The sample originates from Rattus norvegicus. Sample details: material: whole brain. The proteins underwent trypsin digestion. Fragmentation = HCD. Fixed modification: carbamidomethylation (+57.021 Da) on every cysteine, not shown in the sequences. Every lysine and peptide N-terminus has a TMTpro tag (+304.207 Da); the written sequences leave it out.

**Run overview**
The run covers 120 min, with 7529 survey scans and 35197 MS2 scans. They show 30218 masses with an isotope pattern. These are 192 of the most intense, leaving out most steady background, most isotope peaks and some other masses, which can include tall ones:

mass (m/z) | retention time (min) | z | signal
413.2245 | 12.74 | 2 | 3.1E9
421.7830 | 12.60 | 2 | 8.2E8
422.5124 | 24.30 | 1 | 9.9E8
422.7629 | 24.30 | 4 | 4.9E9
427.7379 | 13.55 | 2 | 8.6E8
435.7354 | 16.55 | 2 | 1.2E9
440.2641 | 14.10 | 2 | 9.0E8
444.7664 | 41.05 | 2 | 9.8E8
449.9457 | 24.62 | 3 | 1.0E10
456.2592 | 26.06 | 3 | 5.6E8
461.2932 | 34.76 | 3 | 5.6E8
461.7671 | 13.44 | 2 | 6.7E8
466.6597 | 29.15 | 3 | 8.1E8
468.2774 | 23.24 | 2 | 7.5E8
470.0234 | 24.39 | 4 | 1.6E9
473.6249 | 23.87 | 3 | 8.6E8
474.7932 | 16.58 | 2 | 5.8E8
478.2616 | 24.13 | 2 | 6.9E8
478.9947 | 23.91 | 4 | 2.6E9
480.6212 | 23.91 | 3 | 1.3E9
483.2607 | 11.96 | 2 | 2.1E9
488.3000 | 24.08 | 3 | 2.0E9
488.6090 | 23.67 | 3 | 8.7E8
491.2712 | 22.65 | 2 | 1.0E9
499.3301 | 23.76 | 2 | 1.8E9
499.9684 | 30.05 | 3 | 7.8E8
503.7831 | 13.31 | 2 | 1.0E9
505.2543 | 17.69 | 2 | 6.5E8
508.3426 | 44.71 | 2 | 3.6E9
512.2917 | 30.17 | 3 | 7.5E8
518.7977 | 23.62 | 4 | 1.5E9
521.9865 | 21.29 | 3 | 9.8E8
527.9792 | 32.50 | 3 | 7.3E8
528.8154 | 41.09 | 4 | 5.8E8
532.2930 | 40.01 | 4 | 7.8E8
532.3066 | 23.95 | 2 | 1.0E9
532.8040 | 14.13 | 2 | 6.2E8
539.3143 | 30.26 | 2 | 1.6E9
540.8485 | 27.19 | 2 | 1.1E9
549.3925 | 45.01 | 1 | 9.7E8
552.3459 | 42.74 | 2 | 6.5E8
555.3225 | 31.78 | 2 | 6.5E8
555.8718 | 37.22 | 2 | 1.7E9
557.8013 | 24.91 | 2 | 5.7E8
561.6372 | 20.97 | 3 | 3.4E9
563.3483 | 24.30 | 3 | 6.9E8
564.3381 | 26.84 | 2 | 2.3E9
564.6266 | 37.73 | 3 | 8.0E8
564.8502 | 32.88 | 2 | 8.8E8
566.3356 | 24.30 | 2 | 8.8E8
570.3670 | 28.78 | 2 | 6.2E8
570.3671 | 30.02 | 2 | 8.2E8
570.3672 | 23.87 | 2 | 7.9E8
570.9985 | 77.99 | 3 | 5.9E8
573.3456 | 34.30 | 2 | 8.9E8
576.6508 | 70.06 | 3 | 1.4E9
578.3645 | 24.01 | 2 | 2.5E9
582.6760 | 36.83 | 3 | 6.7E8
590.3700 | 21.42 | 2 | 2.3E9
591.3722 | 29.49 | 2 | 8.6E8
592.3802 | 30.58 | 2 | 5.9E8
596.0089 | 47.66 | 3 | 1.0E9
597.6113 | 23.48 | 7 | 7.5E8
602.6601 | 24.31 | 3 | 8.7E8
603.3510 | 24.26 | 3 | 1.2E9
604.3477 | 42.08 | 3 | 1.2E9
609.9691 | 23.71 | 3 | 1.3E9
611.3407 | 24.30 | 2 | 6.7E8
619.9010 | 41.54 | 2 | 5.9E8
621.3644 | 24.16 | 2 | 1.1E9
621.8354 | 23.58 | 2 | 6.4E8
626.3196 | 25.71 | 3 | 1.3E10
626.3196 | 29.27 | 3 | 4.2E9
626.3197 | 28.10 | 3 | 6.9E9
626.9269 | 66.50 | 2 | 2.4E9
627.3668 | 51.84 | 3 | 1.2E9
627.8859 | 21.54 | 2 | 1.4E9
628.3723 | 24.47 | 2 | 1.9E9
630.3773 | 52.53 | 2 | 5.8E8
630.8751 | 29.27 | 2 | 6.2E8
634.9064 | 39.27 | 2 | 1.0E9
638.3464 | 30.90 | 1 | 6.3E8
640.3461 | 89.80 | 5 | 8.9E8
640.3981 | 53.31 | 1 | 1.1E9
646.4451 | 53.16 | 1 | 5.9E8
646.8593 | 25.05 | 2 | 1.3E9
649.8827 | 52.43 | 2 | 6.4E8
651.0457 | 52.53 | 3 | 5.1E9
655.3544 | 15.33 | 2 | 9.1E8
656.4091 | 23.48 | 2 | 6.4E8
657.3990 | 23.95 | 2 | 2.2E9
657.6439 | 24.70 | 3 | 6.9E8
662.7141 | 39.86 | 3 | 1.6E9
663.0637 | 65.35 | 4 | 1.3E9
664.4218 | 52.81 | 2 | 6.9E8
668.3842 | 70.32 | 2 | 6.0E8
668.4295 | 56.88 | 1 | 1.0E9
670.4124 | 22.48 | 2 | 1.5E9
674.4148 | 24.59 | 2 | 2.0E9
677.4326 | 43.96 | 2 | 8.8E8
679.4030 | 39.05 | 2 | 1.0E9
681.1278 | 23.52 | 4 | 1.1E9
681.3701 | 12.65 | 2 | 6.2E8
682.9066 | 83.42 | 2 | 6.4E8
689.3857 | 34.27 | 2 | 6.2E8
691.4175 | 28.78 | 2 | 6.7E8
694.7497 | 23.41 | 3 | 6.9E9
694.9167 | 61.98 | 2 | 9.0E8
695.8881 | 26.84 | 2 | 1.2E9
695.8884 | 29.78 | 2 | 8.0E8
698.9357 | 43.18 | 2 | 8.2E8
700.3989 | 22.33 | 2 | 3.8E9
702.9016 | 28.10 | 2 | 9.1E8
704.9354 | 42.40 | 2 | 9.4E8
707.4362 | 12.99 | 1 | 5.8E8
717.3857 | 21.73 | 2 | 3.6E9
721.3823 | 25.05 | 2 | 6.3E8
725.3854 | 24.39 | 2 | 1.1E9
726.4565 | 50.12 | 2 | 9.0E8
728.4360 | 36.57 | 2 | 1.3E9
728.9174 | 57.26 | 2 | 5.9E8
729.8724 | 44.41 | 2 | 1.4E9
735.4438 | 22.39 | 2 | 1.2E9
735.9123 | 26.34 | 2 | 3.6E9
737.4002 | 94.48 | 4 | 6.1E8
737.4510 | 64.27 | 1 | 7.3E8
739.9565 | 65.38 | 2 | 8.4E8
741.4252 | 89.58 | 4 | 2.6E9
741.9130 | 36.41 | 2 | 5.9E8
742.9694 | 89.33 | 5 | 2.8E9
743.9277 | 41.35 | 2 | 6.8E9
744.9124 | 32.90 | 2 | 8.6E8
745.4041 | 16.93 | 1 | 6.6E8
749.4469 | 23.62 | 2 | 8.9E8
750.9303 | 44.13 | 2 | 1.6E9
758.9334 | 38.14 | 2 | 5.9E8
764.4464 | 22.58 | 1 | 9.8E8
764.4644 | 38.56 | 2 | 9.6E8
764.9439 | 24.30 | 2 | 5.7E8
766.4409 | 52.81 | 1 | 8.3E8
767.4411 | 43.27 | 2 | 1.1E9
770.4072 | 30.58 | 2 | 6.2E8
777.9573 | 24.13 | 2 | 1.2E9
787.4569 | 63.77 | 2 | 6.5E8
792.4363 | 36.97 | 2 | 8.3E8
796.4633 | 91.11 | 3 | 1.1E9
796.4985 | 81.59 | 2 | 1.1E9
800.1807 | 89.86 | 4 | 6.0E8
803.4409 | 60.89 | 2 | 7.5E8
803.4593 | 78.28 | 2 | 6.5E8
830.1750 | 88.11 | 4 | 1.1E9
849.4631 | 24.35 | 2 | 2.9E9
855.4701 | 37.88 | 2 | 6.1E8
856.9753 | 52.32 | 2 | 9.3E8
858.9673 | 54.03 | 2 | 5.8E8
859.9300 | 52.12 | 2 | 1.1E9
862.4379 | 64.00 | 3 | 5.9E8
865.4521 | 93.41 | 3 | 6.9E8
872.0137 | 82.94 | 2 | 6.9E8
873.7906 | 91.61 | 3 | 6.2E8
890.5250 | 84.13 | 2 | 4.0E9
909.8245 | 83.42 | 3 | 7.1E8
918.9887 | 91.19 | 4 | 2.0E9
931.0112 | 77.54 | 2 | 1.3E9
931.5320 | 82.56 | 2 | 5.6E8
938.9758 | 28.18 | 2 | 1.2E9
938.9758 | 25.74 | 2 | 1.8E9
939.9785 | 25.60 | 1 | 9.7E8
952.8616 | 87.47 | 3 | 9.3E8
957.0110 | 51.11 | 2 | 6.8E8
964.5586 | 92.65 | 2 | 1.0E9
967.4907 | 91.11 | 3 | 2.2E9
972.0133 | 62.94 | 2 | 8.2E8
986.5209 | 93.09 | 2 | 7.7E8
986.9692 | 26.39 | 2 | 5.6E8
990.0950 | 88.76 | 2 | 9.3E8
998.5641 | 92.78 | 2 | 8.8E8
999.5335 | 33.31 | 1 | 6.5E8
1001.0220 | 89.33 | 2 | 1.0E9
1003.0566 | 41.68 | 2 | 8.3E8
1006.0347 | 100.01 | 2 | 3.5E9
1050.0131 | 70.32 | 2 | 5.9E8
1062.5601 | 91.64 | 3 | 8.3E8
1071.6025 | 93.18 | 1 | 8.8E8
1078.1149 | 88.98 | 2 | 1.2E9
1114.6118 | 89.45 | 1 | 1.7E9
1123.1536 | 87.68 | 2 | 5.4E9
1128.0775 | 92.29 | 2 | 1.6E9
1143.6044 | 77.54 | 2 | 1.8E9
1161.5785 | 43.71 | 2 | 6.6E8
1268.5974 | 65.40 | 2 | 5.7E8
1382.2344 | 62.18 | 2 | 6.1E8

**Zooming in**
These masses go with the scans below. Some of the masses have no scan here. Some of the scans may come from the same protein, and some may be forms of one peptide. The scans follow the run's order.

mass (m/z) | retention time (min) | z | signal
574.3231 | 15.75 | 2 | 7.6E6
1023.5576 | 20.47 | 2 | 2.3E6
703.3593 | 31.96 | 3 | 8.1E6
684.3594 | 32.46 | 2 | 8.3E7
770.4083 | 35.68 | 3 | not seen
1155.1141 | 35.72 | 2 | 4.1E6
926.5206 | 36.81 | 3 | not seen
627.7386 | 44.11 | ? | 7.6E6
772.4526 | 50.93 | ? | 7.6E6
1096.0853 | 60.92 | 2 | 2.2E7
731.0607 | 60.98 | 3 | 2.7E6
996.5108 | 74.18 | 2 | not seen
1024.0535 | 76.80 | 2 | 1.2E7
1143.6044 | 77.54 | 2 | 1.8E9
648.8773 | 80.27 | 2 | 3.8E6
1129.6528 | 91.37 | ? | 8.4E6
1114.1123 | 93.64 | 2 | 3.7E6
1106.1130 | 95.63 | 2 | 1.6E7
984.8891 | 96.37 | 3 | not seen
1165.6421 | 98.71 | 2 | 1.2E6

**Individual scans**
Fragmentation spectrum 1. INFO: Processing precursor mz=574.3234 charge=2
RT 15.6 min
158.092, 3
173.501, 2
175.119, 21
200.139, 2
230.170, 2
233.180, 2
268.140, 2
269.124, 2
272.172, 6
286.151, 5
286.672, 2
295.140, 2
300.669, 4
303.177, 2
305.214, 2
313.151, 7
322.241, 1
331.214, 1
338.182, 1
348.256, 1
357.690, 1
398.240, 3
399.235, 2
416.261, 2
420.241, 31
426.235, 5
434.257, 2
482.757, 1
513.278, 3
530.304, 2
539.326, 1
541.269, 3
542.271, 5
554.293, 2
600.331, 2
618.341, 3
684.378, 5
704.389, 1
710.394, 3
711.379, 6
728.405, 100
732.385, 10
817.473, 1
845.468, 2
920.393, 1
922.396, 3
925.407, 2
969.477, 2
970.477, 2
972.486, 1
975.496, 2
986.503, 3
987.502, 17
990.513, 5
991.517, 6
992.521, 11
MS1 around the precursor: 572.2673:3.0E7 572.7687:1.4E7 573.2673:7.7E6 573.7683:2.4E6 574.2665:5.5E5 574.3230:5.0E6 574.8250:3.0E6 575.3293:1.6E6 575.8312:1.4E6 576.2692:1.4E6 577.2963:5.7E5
Peak assignments:
| m/z | ion |
|---|---|
| 175.119 | y1 |
| 303.177 | y2 |
| 416.261 | y3 |
| 530.304 | y4 |
| 728.405 | y6 |
| 420.241 | b1 |
| 618.341 | b3 |
| 732.385 | b4 |
| 845.468 | b5 |
| 158.092 | y1-NH3 |
| 286.151 | y2-NH3 |
| 399.235 | y3-NH3 |
| 513.278 | y4-NH3 |
| 710.394 | y6-H2O |
| 711.379 | y6-NH3 |
| 600.331 | b3-H2O |
| 704.389 | a4 |
| 817.473 | a5 |
| 295.140 | int. PTN-H2O |
| 313.151 | int. PTN |
| 426.235 | int. PTNI |
| 554.293 | int. PTNIQ |
| 305.214 | intact tag |
Possible sequences:
1. DPTNIQR, probability 0.98

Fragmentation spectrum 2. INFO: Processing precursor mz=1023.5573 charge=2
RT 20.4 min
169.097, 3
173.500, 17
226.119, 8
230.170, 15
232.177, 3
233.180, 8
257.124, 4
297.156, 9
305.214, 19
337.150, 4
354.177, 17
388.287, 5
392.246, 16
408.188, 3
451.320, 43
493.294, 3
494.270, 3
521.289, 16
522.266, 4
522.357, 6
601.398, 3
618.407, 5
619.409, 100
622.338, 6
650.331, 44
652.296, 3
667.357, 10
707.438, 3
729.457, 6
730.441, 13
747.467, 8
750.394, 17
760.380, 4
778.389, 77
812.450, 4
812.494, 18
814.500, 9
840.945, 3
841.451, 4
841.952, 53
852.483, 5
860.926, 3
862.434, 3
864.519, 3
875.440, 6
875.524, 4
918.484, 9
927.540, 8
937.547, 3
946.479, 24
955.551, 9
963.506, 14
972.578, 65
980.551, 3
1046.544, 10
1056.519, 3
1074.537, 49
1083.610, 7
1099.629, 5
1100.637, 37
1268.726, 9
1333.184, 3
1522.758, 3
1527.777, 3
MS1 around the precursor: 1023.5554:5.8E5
Peak assignments:
| m/z | ion |
|---|---|
| 451.320 | y1 |
| 522.357 | y2 |
| 619.409 | y3 |
| 747.467 | y4 |
| 875.524 | y5 |
| 972.578 | y6 |
| 1100.637 | y7 |
| 1268.726 | y9 |
| 392.246 | b1 |
| 521.289 | b2 |
| 650.331 | b3 |
| 778.389 | b4 |
| 875.440 | b5 |
| 946.479 | b6 |
| 1074.537 | b7 |
| 601.398 | y3-H2O |
| 729.457 | y4-H2O |
| 730.441 | y4-NH3 |
| 955.551 | y6-NH3 |
| 1083.610 | y7-NH3 |
| 760.380 | b4-H2O |
| 1056.519 | b7-H2O |
| 493.294 | a2 |
| 622.338 | a3 |
| 750.394 | a4 |
| 918.484 | a6 |
| 1046.544 | a7 |
| 169.097 | int. PA |
| 226.119 | int. QP |
| 257.124 | int. QQ |
| 297.156 | int. QPA |
| 354.177 | int. QPQ |
| 522.266 | int. PAQPQ |
| 305.214 | intact tag |
Possible sequences:
1. SEEQPAQPQQPAK, probability 0.99

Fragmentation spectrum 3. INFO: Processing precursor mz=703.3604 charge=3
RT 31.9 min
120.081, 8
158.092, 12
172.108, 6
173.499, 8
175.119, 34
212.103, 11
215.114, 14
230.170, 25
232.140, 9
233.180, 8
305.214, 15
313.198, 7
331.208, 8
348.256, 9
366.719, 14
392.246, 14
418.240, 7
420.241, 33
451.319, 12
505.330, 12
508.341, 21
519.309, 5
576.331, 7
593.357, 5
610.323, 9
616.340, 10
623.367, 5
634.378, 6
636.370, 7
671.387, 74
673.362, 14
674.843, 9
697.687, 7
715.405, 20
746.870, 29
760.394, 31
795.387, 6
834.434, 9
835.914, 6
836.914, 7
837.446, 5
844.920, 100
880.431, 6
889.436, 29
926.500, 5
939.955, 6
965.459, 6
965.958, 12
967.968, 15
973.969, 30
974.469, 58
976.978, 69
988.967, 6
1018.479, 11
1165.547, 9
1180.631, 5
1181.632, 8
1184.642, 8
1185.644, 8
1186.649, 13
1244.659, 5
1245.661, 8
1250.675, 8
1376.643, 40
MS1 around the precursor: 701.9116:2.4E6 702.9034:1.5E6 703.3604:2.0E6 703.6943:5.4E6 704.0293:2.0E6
Peak assignments:
| m/z | ion |
|---|---|
| 175.119 | y1 |
| 232.140 | y2 |
| 331.208 | y3 |
| 418.240 | y4 |
| 616.340 | y6 |
| 673.362 | y7 |
| 760.394 | y8 |
| 889.436 | y9 |
| 1018.479 | y10 |
| 1165.547 | y11 |
| 1376.643 | y13 |
| 844.920 | y16++ |
| 420.241 | b1 |
| 519.309 | b2 |
| 576.331 | b3 |
| 366.719 | b4++ |
| 610.323 | b8++ |
| 674.843 | b9++ |
| 746.870 | b11++ |
| 158.092 | y1-NH3 |
| 215.114 | y2-NH3 |
| 313.198 | y3-H2O |
| 835.914 | y16-H2O++ |
| 715.405 | b4-NH3 |
| 926.500 | b6-NH3 |
| 836.914 | b13-H2O++ |
| 880.431 | b14-H2O++ |
| 392.246 | a1 |
| 697.687 | precursor-NH3+++ |
| 212.103 | int. PN |
| 120.081 | imm. F |
| 305.214 | intact tag |
Possible sequences:
1. DVGRPNFEESGPTSVGR, probability 0.99

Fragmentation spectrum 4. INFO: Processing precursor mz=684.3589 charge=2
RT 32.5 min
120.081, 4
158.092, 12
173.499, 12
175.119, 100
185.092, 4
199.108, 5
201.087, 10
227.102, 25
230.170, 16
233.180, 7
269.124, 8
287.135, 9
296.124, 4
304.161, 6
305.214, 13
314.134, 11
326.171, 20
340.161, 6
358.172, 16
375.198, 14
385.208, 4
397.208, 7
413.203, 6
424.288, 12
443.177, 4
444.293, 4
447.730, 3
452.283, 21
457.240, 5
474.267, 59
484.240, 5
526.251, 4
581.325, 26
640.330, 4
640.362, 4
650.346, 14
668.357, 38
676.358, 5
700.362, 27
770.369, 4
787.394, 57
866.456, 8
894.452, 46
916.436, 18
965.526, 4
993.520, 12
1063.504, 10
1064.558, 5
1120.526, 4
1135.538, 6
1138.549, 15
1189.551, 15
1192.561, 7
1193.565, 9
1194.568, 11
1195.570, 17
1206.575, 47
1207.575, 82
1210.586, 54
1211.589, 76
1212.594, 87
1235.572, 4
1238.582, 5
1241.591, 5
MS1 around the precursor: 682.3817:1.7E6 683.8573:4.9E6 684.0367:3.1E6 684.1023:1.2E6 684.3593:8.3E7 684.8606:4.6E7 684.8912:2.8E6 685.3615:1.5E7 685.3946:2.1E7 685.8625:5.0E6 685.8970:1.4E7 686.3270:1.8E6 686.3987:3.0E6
Peak assignments:
| m/z | ion |
|---|---|
| 175.119 | y1 |
| 304.161 | y2 |
| 375.198 | y3 |
| 474.267 | y4 |
| 700.362 | y6 |
| 787.394 | y7 |
| 916.436 | y8 |
| 452.283 | b1 |
| 581.325 | b2 |
| 668.357 | b3 |
| 894.452 | b5 |
| 993.520 | b6 |
| 1064.558 | b7 |
| 158.092 | y1-NH3 |
| 287.135 | y2-NH3 |
| 358.172 | y3-NH3 |
| 457.240 | y4-NH3 |
| 770.369 | y7-NH3 |
| 650.346 | b3-H2O |
| 424.288 | a1 |
| 640.362 | a3 |
| 866.456 | a5 |
| 965.526 | a6 |
| 185.092 | int. SP |
| 199.108 | int. PE-CO |
| 201.087 | int. AE |
| 227.102 | int. PE |
| 296.124 | int. ESP-H2O |
| 314.134 | int. ESP |
| 326.171 | int. PEV |
| 397.208 | int. PEVA |
| 413.203 | int. SPEV |
| 443.177 | int. ESPE |
| 526.251 | int. PEVAE |
| 120.081 | imm. F |
| 305.214 | intact tag |
Possible sequences:
1. FESPEVAER, probability 0.99

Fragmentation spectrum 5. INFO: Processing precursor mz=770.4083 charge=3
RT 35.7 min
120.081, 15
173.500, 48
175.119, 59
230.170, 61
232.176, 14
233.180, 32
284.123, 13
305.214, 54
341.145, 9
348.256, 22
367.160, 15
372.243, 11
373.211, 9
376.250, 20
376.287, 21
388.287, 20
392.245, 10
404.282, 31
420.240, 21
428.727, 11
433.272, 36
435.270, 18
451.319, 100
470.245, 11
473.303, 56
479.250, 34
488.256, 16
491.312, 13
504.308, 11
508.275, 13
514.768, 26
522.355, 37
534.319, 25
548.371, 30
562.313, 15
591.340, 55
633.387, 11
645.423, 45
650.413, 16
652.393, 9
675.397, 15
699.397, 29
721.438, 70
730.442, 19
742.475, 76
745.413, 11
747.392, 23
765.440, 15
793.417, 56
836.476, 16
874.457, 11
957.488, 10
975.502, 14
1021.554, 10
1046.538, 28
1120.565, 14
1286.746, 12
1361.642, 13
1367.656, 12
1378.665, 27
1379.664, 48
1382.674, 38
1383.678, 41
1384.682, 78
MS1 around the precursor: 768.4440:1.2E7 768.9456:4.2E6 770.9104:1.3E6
Peak assignments:
| m/z | ion |
|---|---|
| 451.319 | y1 |
| 522.355 | y2 |
| 650.413 | y3 |
| 765.440 | y4 |
| 836.476 | y5 |
| 1021.554 | y8 |
| 433.272 | b1 |
| 534.319 | b2 |
| 591.340 | b3 |
| 745.413 | b5 |
| 874.457 | b6 |
| 975.502 | b7 |
| 1046.538 | b8 |
| 633.387 | y3-NH3 |
| 957.488 | b7-H2O |
| 284.123 | int. PGE |
| 341.145 | int. GPGE |
| 305.214 | intact tag |
Possible sequences:
1. QTGPGETALEGGAADQAK, probability 0.99

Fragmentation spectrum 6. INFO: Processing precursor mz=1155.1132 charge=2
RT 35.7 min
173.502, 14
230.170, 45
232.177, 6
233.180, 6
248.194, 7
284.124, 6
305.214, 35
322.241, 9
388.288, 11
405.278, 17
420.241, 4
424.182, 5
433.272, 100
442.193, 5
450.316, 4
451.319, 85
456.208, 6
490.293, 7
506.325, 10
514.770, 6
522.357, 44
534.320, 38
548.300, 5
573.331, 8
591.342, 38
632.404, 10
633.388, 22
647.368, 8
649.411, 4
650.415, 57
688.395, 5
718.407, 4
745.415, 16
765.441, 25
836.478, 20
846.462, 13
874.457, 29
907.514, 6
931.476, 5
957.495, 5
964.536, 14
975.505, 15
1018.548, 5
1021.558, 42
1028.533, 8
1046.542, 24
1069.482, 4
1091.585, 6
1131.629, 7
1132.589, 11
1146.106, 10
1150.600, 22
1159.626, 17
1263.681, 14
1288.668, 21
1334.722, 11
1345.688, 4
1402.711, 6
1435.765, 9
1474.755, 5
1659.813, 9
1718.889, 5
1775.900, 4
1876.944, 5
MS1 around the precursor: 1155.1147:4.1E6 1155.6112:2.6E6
The same neutral mass as scan 5, in a different charge state and at about the same time. Shared peaks include that scan's b7, b8, y1, y2, y3, y4, y5 and y8.
Peak assignments:
| m/z | ion |
|---|---|
| 451.319 | y1 |
| 522.357 | y2 |
| 650.415 | y3 |
| 765.441 | y4 |
| 836.478 | y5 |
| 907.514 | y6 |
| 964.536 | y7 |
| 1021.558 | y8 |
| 1150.600 | y9 |
| 1263.681 | y10 |
| 1334.722 | y11 |
| 1435.765 | y12 |
| 1718.889 | y15 |
| 1775.900 | y16 |
| 1876.944 | y17 |
| 433.272 | b1 |
| 534.320 | b2 |
| 591.342 | b3 |
| 688.395 | b4 |
| 745.415 | b5 |
| 874.457 | b6 |
| 975.505 | b7 |
| 1046.542 | b8 |
| 1159.626 | b9 |
| 1288.668 | b10 |
| 1345.688 | b11 |
| 1402.711 | b12 |
| 1659.813 | b15 |
| 632.404 | y3-H2O |
| 633.388 | y3-NH3 |
| 1132.589 | y9-H2O |
| 573.331 | b3-H2O |
| 957.495 | b7-H2O |
| 1028.533 | b8-H2O |
| 405.278 | a1 |
| 506.325 | a2 |
| 846.462 | a6 |
| 1018.548 | a8 |
| 1131.629 | a9 |
| 1146.106 | precursor-H2O++ |
| 284.124 | int. PGE |
| 456.208 | int. PGETA |
| 305.214 | intact tag |
Possible sequences:
1. QTGPGETALEGGAADQAK, probability 0.99

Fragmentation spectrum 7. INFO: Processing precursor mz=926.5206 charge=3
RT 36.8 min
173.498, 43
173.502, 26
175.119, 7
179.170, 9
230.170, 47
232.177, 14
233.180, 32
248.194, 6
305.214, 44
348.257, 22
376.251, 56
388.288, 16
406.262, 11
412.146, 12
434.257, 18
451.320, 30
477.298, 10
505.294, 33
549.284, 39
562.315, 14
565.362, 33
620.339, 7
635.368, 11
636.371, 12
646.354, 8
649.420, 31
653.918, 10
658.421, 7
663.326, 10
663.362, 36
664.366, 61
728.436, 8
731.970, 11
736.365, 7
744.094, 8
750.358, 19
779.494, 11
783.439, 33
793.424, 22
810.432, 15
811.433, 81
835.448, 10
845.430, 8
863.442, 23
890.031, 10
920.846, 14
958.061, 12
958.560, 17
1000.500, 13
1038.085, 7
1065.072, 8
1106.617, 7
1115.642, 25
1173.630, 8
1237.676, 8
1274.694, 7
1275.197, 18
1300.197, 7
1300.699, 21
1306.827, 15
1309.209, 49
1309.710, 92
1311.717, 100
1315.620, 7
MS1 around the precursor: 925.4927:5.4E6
Peak assignments:
| m/z | ion |
|---|---|
| 451.320 | y1 |
| 649.420 | y3 |
| 1306.827 | y6 |
| 653.918 | y6++ |
| 731.970 | y7++ |
| 958.061 | y10++ |
| 434.257 | b1 |
| 549.284 | b2 |
| 663.326 | b3 |
| 750.358 | b4 |
| 863.442 | b5 |
| 1000.500 | b6 |
| 1315.620 | b8 |
| 736.365 | b9++ |
| 1065.072 | b12++ |
| 1106.617 | y13-NH3++ |
| 845.430 | b5-H2O |
| 406.262 | a1 |
| 835.448 | a5 |
| 920.846 | precursor-NH3+++ |
| 658.421 | int. PQK |
| 305.214 | intact tag |
| 958.560 | y10++ isotope |
Possible sequences:
1. EDNSIHWERPQKPTK, probability 0.99

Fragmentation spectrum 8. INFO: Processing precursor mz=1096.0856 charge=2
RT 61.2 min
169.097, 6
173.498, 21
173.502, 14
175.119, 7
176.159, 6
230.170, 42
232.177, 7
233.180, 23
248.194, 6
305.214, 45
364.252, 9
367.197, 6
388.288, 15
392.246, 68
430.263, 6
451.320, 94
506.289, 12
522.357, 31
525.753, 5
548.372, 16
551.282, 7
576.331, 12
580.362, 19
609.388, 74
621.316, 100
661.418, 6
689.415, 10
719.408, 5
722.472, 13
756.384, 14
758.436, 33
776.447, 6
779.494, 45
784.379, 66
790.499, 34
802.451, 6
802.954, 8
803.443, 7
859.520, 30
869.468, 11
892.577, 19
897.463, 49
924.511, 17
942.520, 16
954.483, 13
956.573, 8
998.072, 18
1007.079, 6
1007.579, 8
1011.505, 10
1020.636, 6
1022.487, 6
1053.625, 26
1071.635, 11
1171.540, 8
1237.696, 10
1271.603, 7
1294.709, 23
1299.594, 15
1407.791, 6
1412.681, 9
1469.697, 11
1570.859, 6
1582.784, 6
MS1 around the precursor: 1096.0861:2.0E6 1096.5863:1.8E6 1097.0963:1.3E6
Peak assignments:
| m/z | ion |
|---|---|
| 451.320 | y1 |
| 522.357 | y2 |
| 609.388 | y3 |
| 722.472 | y4 |
| 779.494 | y5 |
| 892.577 | y6 |
| 1020.636 | y7 |
| 1237.696 | y9 |
| 1294.709 | y10 |
| 1407.791 | y11 |
| 1570.859 | y12 |
| 392.246 | b1 |
| 506.289 | b2 |
| 621.316 | b3 |
| 784.379 | b4 |
| 897.463 | b5 |
| 954.483 | b6 |
| 1011.505 | b7 |
| 1171.540 | b8 |
| 1299.594 | b9 |
| 1412.681 | b10 |
| 1469.697 | b11 |
| 1582.784 | b12 |
| 364.252 | a1 |
| 756.384 | a4 |
| 869.468 | a5 |
| 1271.603 | a9 |
| 305.214 | intact tag |
Possible sequences:
1. SNDYIGGCQLGISAK, probability 0.99

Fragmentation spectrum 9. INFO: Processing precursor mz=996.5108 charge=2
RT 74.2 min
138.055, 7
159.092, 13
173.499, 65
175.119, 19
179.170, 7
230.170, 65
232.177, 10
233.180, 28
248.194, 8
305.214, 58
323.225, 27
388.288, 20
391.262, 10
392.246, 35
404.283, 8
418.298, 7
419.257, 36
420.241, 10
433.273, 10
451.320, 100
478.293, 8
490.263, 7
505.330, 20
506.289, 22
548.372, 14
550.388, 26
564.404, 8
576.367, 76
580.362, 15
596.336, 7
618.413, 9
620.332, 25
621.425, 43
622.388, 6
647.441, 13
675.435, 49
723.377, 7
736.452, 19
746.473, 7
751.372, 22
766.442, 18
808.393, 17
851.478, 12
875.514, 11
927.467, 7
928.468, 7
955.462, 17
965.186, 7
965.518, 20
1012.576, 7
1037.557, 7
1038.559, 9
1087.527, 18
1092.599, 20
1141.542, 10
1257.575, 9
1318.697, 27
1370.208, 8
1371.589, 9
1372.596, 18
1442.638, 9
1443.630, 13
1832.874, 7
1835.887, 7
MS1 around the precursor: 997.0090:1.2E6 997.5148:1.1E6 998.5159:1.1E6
Peak assignments:
| m/z | ion |
|---|---|
| 451.320 | y1 |
| 550.388 | y2 |
| 621.425 | y3 |
| 736.452 | y4 |
| 851.478 | y5 |
| 1037.557 | y6 |
| 419.257 | b1 |
| 506.289 | b2 |
| 620.332 | b3 |
| 751.372 | b4 |
| 808.393 | b5 |
| 955.462 | b6 |
| 1141.542 | b7 |
| 1371.589 | b9 |
| 1442.638 | b10 |
| 391.262 | a1 |
| 478.293 | a2 |
| 723.377 | a4 |
| 927.467 | a6 |
| 159.092 | imm. W |
| 305.214 | intact tag |
| 928.468 | a6 isotope |
| 1038.559 | y6 isotope |
| 1443.630 | b10 isotope |
Possible sequences:
1. NSNMGFWDDAVK, probability 0.99

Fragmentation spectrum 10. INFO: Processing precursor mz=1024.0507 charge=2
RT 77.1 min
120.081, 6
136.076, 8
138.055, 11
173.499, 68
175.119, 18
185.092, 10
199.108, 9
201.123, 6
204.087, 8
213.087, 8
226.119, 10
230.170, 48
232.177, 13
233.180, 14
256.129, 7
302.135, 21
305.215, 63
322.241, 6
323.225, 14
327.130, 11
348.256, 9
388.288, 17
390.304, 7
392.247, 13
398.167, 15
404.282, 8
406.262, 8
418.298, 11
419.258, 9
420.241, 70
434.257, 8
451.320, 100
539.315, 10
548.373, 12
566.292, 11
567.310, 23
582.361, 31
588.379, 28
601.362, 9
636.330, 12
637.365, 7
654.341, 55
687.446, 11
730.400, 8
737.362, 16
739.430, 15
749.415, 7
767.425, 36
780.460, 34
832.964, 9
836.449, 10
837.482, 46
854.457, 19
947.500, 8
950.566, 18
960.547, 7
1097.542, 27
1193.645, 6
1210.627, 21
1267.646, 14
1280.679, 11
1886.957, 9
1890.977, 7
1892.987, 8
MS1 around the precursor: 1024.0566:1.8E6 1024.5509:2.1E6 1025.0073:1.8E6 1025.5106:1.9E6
Peak assignments:
| m/z | ion |
|---|---|
| 451.320 | y1 |
| 582.361 | y2 |
| 780.460 | y4 |
| 837.482 | y5 |
| 950.566 | y6 |
| 1193.645 | y9 |
| 1280.679 | y10 |
| 420.241 | b1 |
| 567.310 | b2 |
| 654.341 | b3 |
| 767.425 | b4 |
| 854.457 | b5 |
| 1097.542 | b8 |
| 1210.627 | b9 |
| 1267.646 | b10 |
| 636.330 | b3-H2O |
| 749.415 | b4-H2O |
| 836.449 | b5-H2O |
| 392.247 | a1 |
| 539.315 | a2 |
| 739.430 | a4 |
| 199.108 | int. PT |
| 201.123 | int. SI |
| 256.129 | int. GPT |
| 120.081 | imm. F |
| 305.215 | intact tag |
Possible sequences:
1. DFSISGGELGPTMK, probability 0.99

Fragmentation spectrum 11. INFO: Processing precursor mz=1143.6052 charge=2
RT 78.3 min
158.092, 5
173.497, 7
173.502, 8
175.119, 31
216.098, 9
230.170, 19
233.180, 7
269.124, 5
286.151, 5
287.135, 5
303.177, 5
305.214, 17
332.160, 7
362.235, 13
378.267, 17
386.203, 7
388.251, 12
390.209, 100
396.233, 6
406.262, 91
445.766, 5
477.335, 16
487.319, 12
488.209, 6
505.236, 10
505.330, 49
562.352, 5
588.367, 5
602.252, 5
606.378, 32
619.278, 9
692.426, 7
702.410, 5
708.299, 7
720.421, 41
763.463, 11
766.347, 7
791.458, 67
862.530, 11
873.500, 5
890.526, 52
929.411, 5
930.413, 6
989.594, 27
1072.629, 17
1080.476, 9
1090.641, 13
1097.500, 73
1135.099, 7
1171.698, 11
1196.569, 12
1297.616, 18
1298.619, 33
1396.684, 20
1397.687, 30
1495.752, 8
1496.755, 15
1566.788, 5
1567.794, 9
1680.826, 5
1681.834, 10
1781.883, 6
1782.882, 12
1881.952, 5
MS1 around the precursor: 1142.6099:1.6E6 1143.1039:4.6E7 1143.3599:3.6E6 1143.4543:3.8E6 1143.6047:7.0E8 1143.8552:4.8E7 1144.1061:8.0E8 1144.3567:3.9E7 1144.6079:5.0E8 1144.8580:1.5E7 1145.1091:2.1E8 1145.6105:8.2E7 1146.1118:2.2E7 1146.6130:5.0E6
Peak assignments:
| m/z | ion |
|---|---|
| 175.119 | y1 |
| 303.177 | y2 |
| 390.209 | y3 |
| 505.236 | y4 |
| 619.278 | y5 |
| 766.347 | y6 |
| 929.411 | y7 |
| 1097.500 | y9 |
| 1196.569 | y10 |
| 1297.616 | y11 |
| 1396.684 | y12 |
| 1495.752 | y13 |
| 1566.788 | y14 |
| 1680.826 | y15 |
| 1781.883 | y16 |
| 406.262 | b1 |
| 505.330 | b2 |
| 606.378 | b3 |
| 720.421 | b4 |
| 791.458 | b5 |
| 890.526 | b6 |
| 989.594 | b7 |
| 1090.641 | b8 |
| 158.092 | y1-NH3 |
| 286.151 | y2-NH3 |
| 488.209 | y4-NH3 |
| 602.252 | y5-NH3 |
| 1080.476 | y9-NH3 |
| 487.319 | b2-H2O |
| 588.367 | b3-H2O |
| 702.410 | b4-H2O |
| 873.500 | b6-NH3 |
| 1072.629 | b8-H2O |
| 1171.698 | b9-H2O |
| 378.267 | a1 |
| 477.335 | a2 |
| 692.426 | a4 |
| 763.463 | a5 |
| 862.530 | a6 |
| 1135.099 | precursor-NH3++ |
| 216.098 | int. TN |
| 269.124 | int. TNA-H2O |
| 287.135 | int. TNA |
| 332.160 | int. PAY |
| 386.203 | int. VTNA |
| 708.299 | int. PAYFND |
| 305.214 | intact tag |
| 930.413 | y7 isotope |
| 1397.687 | y12 isotope |
| 1681.834 | y15 isotope |
| 1782.882 | y16 isotope |
Possible sequences:
1. TVTNAVVTVPAYFNDSQR, probability 0.99

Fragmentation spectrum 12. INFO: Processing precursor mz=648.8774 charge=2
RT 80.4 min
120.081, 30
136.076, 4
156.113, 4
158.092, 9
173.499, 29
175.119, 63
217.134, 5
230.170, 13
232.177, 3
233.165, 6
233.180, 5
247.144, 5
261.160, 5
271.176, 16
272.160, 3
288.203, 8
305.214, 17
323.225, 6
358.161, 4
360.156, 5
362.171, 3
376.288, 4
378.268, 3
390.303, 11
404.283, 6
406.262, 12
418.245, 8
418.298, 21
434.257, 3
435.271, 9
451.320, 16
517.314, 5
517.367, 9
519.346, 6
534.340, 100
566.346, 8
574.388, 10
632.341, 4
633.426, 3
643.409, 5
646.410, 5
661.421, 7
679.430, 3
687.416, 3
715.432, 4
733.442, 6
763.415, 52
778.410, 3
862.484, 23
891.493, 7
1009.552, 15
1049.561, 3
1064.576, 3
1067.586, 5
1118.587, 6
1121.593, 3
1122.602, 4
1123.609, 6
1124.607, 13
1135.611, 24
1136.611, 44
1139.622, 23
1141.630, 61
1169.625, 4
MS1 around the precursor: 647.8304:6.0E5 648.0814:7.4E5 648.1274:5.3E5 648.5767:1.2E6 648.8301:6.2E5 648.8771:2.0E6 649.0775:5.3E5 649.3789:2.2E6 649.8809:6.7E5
Peak assignments:
| m/z | ion |
|---|---|
| 175.119 | y1 |
| 288.203 | y2 |
| 435.271 | y3 |
| 534.340 | y4 |
| 778.410 | y6 |
| 891.493 | y7 |
| 406.262 | b1 |
| 519.346 | b2 |
| 763.415 | b4 |
| 862.484 | b5 |
| 1009.552 | b6 |
| 158.092 | y1-NH3 |
| 271.176 | y2-NH3 |
| 418.245 | y3-NH3 |
| 517.314 | y4-NH3 |
| 632.341 | y5-NH3 |
| 378.268 | a1 |
| 233.165 | int. FL-CO |
| 247.144 | int. VF |
| 261.160 | int. FL |
| 358.161 | int. LED |
| 362.171 | int. DVF |
| 120.081 | imm. F |
| 305.214 | intact tag |
Possible sequences:
1. TLEDVFLR, probability 0.99

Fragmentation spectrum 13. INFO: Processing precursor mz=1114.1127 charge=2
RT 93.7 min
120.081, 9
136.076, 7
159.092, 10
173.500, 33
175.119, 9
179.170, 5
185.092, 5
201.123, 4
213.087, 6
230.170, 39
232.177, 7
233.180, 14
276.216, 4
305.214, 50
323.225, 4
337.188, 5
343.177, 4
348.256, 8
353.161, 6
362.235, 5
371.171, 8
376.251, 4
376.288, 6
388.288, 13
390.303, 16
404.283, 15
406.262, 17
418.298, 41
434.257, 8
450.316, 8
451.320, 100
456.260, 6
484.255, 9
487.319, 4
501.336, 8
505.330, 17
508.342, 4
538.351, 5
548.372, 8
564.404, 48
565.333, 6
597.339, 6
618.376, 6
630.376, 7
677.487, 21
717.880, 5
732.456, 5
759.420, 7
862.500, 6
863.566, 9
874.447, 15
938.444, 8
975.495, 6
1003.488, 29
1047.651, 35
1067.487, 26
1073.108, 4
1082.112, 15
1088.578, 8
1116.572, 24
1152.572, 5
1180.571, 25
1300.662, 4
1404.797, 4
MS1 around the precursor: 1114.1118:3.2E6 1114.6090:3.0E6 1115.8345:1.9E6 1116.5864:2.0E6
Peak assignments:
| m/z | ion |
|---|---|
| 451.320 | y1 |
| 564.404 | y2 |
| 677.487 | y3 |
| 863.566 | y4 |
| 1047.651 | y6 |
| 1404.797 | y9 |
| 418.298 | b1 |
| 565.333 | b2 |
| 938.444 | b5 |
| 1067.487 | b6 |
| 1180.571 | b7 |
| 501.336 | b2-CH4SO |
| 630.376 | b3-CH4SO |
| 759.420 | b4-CH4SO |
| 874.447 | b5-CH4SO |
| 1003.488 | b6-CH4SO |
| 1116.572 | b7-CH4SO |
| 1300.662 | b9-CH4SO |
| 390.303 | a1 |
| 1152.572 | a7 |
| 1082.112 | precursor-CH4SO++ |
| 185.092 | int. PS |
| 353.161 | int. PSW-H2O |
| 371.171 | int. PSW |
| 484.255 | int. LPSW |
| 597.339 | int. PSWII |
| 159.092 | imm. W |
| 305.214 | intact tag |
Possible sequences:
1. LM(ox)EEDELPSWIIK, probability 0.99

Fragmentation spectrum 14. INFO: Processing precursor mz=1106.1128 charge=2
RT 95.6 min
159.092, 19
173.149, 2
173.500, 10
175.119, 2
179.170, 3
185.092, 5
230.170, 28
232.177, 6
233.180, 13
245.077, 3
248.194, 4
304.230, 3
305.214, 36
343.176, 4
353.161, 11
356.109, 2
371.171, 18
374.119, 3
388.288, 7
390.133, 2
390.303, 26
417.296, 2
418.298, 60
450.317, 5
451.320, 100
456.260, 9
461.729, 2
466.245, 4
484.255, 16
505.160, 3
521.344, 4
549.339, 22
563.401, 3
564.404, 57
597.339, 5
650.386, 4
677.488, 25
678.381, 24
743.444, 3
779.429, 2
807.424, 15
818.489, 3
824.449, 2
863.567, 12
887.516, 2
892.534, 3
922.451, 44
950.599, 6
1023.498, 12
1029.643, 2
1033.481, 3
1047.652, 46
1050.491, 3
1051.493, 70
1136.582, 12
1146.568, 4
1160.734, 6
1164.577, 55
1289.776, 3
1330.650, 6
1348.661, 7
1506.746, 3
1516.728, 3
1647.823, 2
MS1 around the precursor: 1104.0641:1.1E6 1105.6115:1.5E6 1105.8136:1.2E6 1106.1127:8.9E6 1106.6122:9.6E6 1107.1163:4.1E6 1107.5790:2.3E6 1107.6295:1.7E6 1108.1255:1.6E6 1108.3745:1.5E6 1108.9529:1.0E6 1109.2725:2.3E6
Against scan 13, this peptide measures about 16.00 Da lighter. The peaks in common include scan 13's b1, y1, y2, y3, y4 and y6. Shifted by that mass: scan 13's b2 to 549.339, b5 to 922.451, b6 to 1051.493, b7 to 1164.577.
Peak assignments:
| m/z | ion |
|---|---|
| 451.320 | y1 |
| 564.404 | y2 |
| 677.488 | y3 |
| 863.567 | y4 |
| 950.599 | y5 |
| 1047.652 | y6 |
| 1160.734 | y7 |
| 1289.776 | y8 |
| 418.298 | b1 |
| 549.339 | b2 |
| 678.381 | b3 |
| 807.424 | b4 |
| 922.451 | b5 |
| 1051.493 | b6 |
| 1164.577 | b7 |
| 1348.661 | b9 |
| 1647.823 | b11 |
| 1029.643 | y6-H2O |
| 1033.481 | b6-H2O |
| 1146.568 | b7-H2O |
| 1330.650 | b9-H2O |
| 1516.728 | b10-H2O |
| 390.303 | a1 |
| 521.344 | a2 |
| 650.386 | a3 |
| 779.429 | a4 |
| 1023.498 | a6 |
| 1136.582 | a7 |
| 185.092 | int. PS |
| 245.077 | int. ED |
| 353.161 | int. PSW-H2O |
| 356.109 | int. EED-H2O |
| 371.171 | int. PSW |
| 374.119 | int. EED |
| 390.133 | int. MEE |
| 484.255 | int. LPSW |
| 505.160 | int. MEED |
| 597.339 | int. PSWII |
| 159.092 | imm. W |
| 305.214 | intact tag |
Possible sequences:
1. LMEEDELPSWIIK, probability 0.99

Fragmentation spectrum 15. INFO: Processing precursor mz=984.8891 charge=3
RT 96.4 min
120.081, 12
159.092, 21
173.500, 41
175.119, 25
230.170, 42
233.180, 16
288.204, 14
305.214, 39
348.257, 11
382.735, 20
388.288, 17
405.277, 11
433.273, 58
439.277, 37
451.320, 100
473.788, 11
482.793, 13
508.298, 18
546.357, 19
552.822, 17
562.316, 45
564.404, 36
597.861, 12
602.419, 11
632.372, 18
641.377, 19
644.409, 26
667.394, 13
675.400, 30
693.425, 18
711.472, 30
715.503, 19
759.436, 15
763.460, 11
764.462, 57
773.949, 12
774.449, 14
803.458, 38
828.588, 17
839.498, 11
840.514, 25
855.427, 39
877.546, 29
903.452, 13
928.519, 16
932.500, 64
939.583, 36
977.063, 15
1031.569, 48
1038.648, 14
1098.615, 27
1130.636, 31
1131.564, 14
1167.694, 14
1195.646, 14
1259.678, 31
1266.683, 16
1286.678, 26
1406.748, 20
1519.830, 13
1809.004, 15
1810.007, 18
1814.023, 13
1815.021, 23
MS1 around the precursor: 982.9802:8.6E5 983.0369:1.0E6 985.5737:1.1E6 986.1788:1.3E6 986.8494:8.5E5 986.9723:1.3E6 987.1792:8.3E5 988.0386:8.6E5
Peak assignments:
| m/z | ion |
|---|---|
| 451.320 | y1 |
| 667.394 | y3 |
| 602.419 | b3 |
| 715.503 | b4 |
| 828.588 | b5 |
| 597.861 | b8++ |
| 641.377 | b9++ |
| 1259.678 | y20-NH3++ |
| 632.372 | b9-H2O++ |
| 839.498 | b13-H2O++ |
| 305.214 | intact tag |
Possible sequences:
1. LALLIHNDSLTSLIYGEQSEK, probability 0.80

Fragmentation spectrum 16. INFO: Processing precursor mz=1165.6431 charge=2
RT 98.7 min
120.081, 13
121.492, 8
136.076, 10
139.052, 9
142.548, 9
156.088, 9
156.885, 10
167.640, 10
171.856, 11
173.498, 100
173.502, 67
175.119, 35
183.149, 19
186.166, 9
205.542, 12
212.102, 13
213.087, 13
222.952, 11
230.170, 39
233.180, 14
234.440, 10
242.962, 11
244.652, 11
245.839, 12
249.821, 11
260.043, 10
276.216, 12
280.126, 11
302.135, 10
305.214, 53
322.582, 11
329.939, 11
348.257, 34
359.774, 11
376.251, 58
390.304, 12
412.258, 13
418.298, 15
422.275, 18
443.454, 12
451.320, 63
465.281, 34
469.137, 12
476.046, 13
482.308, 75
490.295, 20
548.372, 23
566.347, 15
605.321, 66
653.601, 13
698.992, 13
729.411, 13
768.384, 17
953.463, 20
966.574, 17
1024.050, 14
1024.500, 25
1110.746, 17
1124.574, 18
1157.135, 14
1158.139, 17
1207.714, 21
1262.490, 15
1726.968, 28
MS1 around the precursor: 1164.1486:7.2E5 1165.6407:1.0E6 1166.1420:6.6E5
Peak assignments:
| m/z | ion |
|---|---|
| 175.119 | y1 |
| 482.308 | y4 |
| 966.574 | y9 |
| 1207.714 | y11 |
| 376.251 | b1 |
| 490.295 | b2 |
| 605.321 | b3 |
| 768.384 | b4 |
| 953.463 | b6 |
| 1024.500 | b7 |
| 465.281 | y4-NH3 |
| 348.257 | a1 |
| 1157.135 | precursor-NH3++ |
| 412.258 | int. AVLQ |
| 136.076 | imm. Y |
| 305.214 | intact tag |
Possible sequences:
1. ANDYANAVLQALSNVPPLR, probability 0.99

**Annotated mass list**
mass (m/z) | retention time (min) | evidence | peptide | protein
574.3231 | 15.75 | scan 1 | DPTNIQR | Spta1
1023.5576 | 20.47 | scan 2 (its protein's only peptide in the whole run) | SEEQPAQPQQPAK | Gramd4 (rests on one peptide)
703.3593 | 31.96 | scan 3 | DVGRPNFEESGPTSVGR | Gigyf2
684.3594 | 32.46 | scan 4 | FESPEVAER | Hnrnpm
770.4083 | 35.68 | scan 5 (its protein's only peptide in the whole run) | QTGPGETALEGGAADQAK | Cys1 (rests on one peptide)
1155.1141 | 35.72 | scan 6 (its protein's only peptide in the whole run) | QTGPGETALEGGAADQAK | Cys1 (rests on one peptide)
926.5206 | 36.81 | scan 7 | EDNSIHWERPQKPTK | Mug1 (or a close relative)
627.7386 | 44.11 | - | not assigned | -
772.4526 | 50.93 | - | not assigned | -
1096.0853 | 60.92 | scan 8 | SNDYIGGCQLGISAK | Rph3a
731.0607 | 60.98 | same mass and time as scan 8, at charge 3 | SNDYIGGCQLGISAK | Rph3a
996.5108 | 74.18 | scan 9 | NSNMGFWDDAVK | Gigyf2
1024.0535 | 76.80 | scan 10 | DFSISGGELGPTMK | Acsbg1
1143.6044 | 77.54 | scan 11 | TVTNAVVTVPAYFNDSQR | Hspa8
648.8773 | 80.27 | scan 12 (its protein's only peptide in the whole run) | TLEDVFLR | Mrps24 (rests on one peptide)
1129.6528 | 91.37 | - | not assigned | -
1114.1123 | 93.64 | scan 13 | LM(ox)EEDELPSWIIK | Smarca4
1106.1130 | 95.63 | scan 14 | LMEEDELPSWIIK | Smarca4
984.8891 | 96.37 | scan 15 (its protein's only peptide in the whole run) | LALLIHNDSLTSLIYGEQSEK (uncertain) | Tmem63c, if the peptide is right (rests on one peptide)
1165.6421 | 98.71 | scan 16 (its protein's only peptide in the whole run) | ANDYANAVLQALSNVPPLR | Usp39 (rests on one peptide)

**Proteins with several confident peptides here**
- Scans 3 and 9: 2 peptides of GRB10 interacting GYF protein 2 (Gigyf2, A0A096MKC0). These scans cover residues 177-193 and 1078-1089 of its 1307 residues.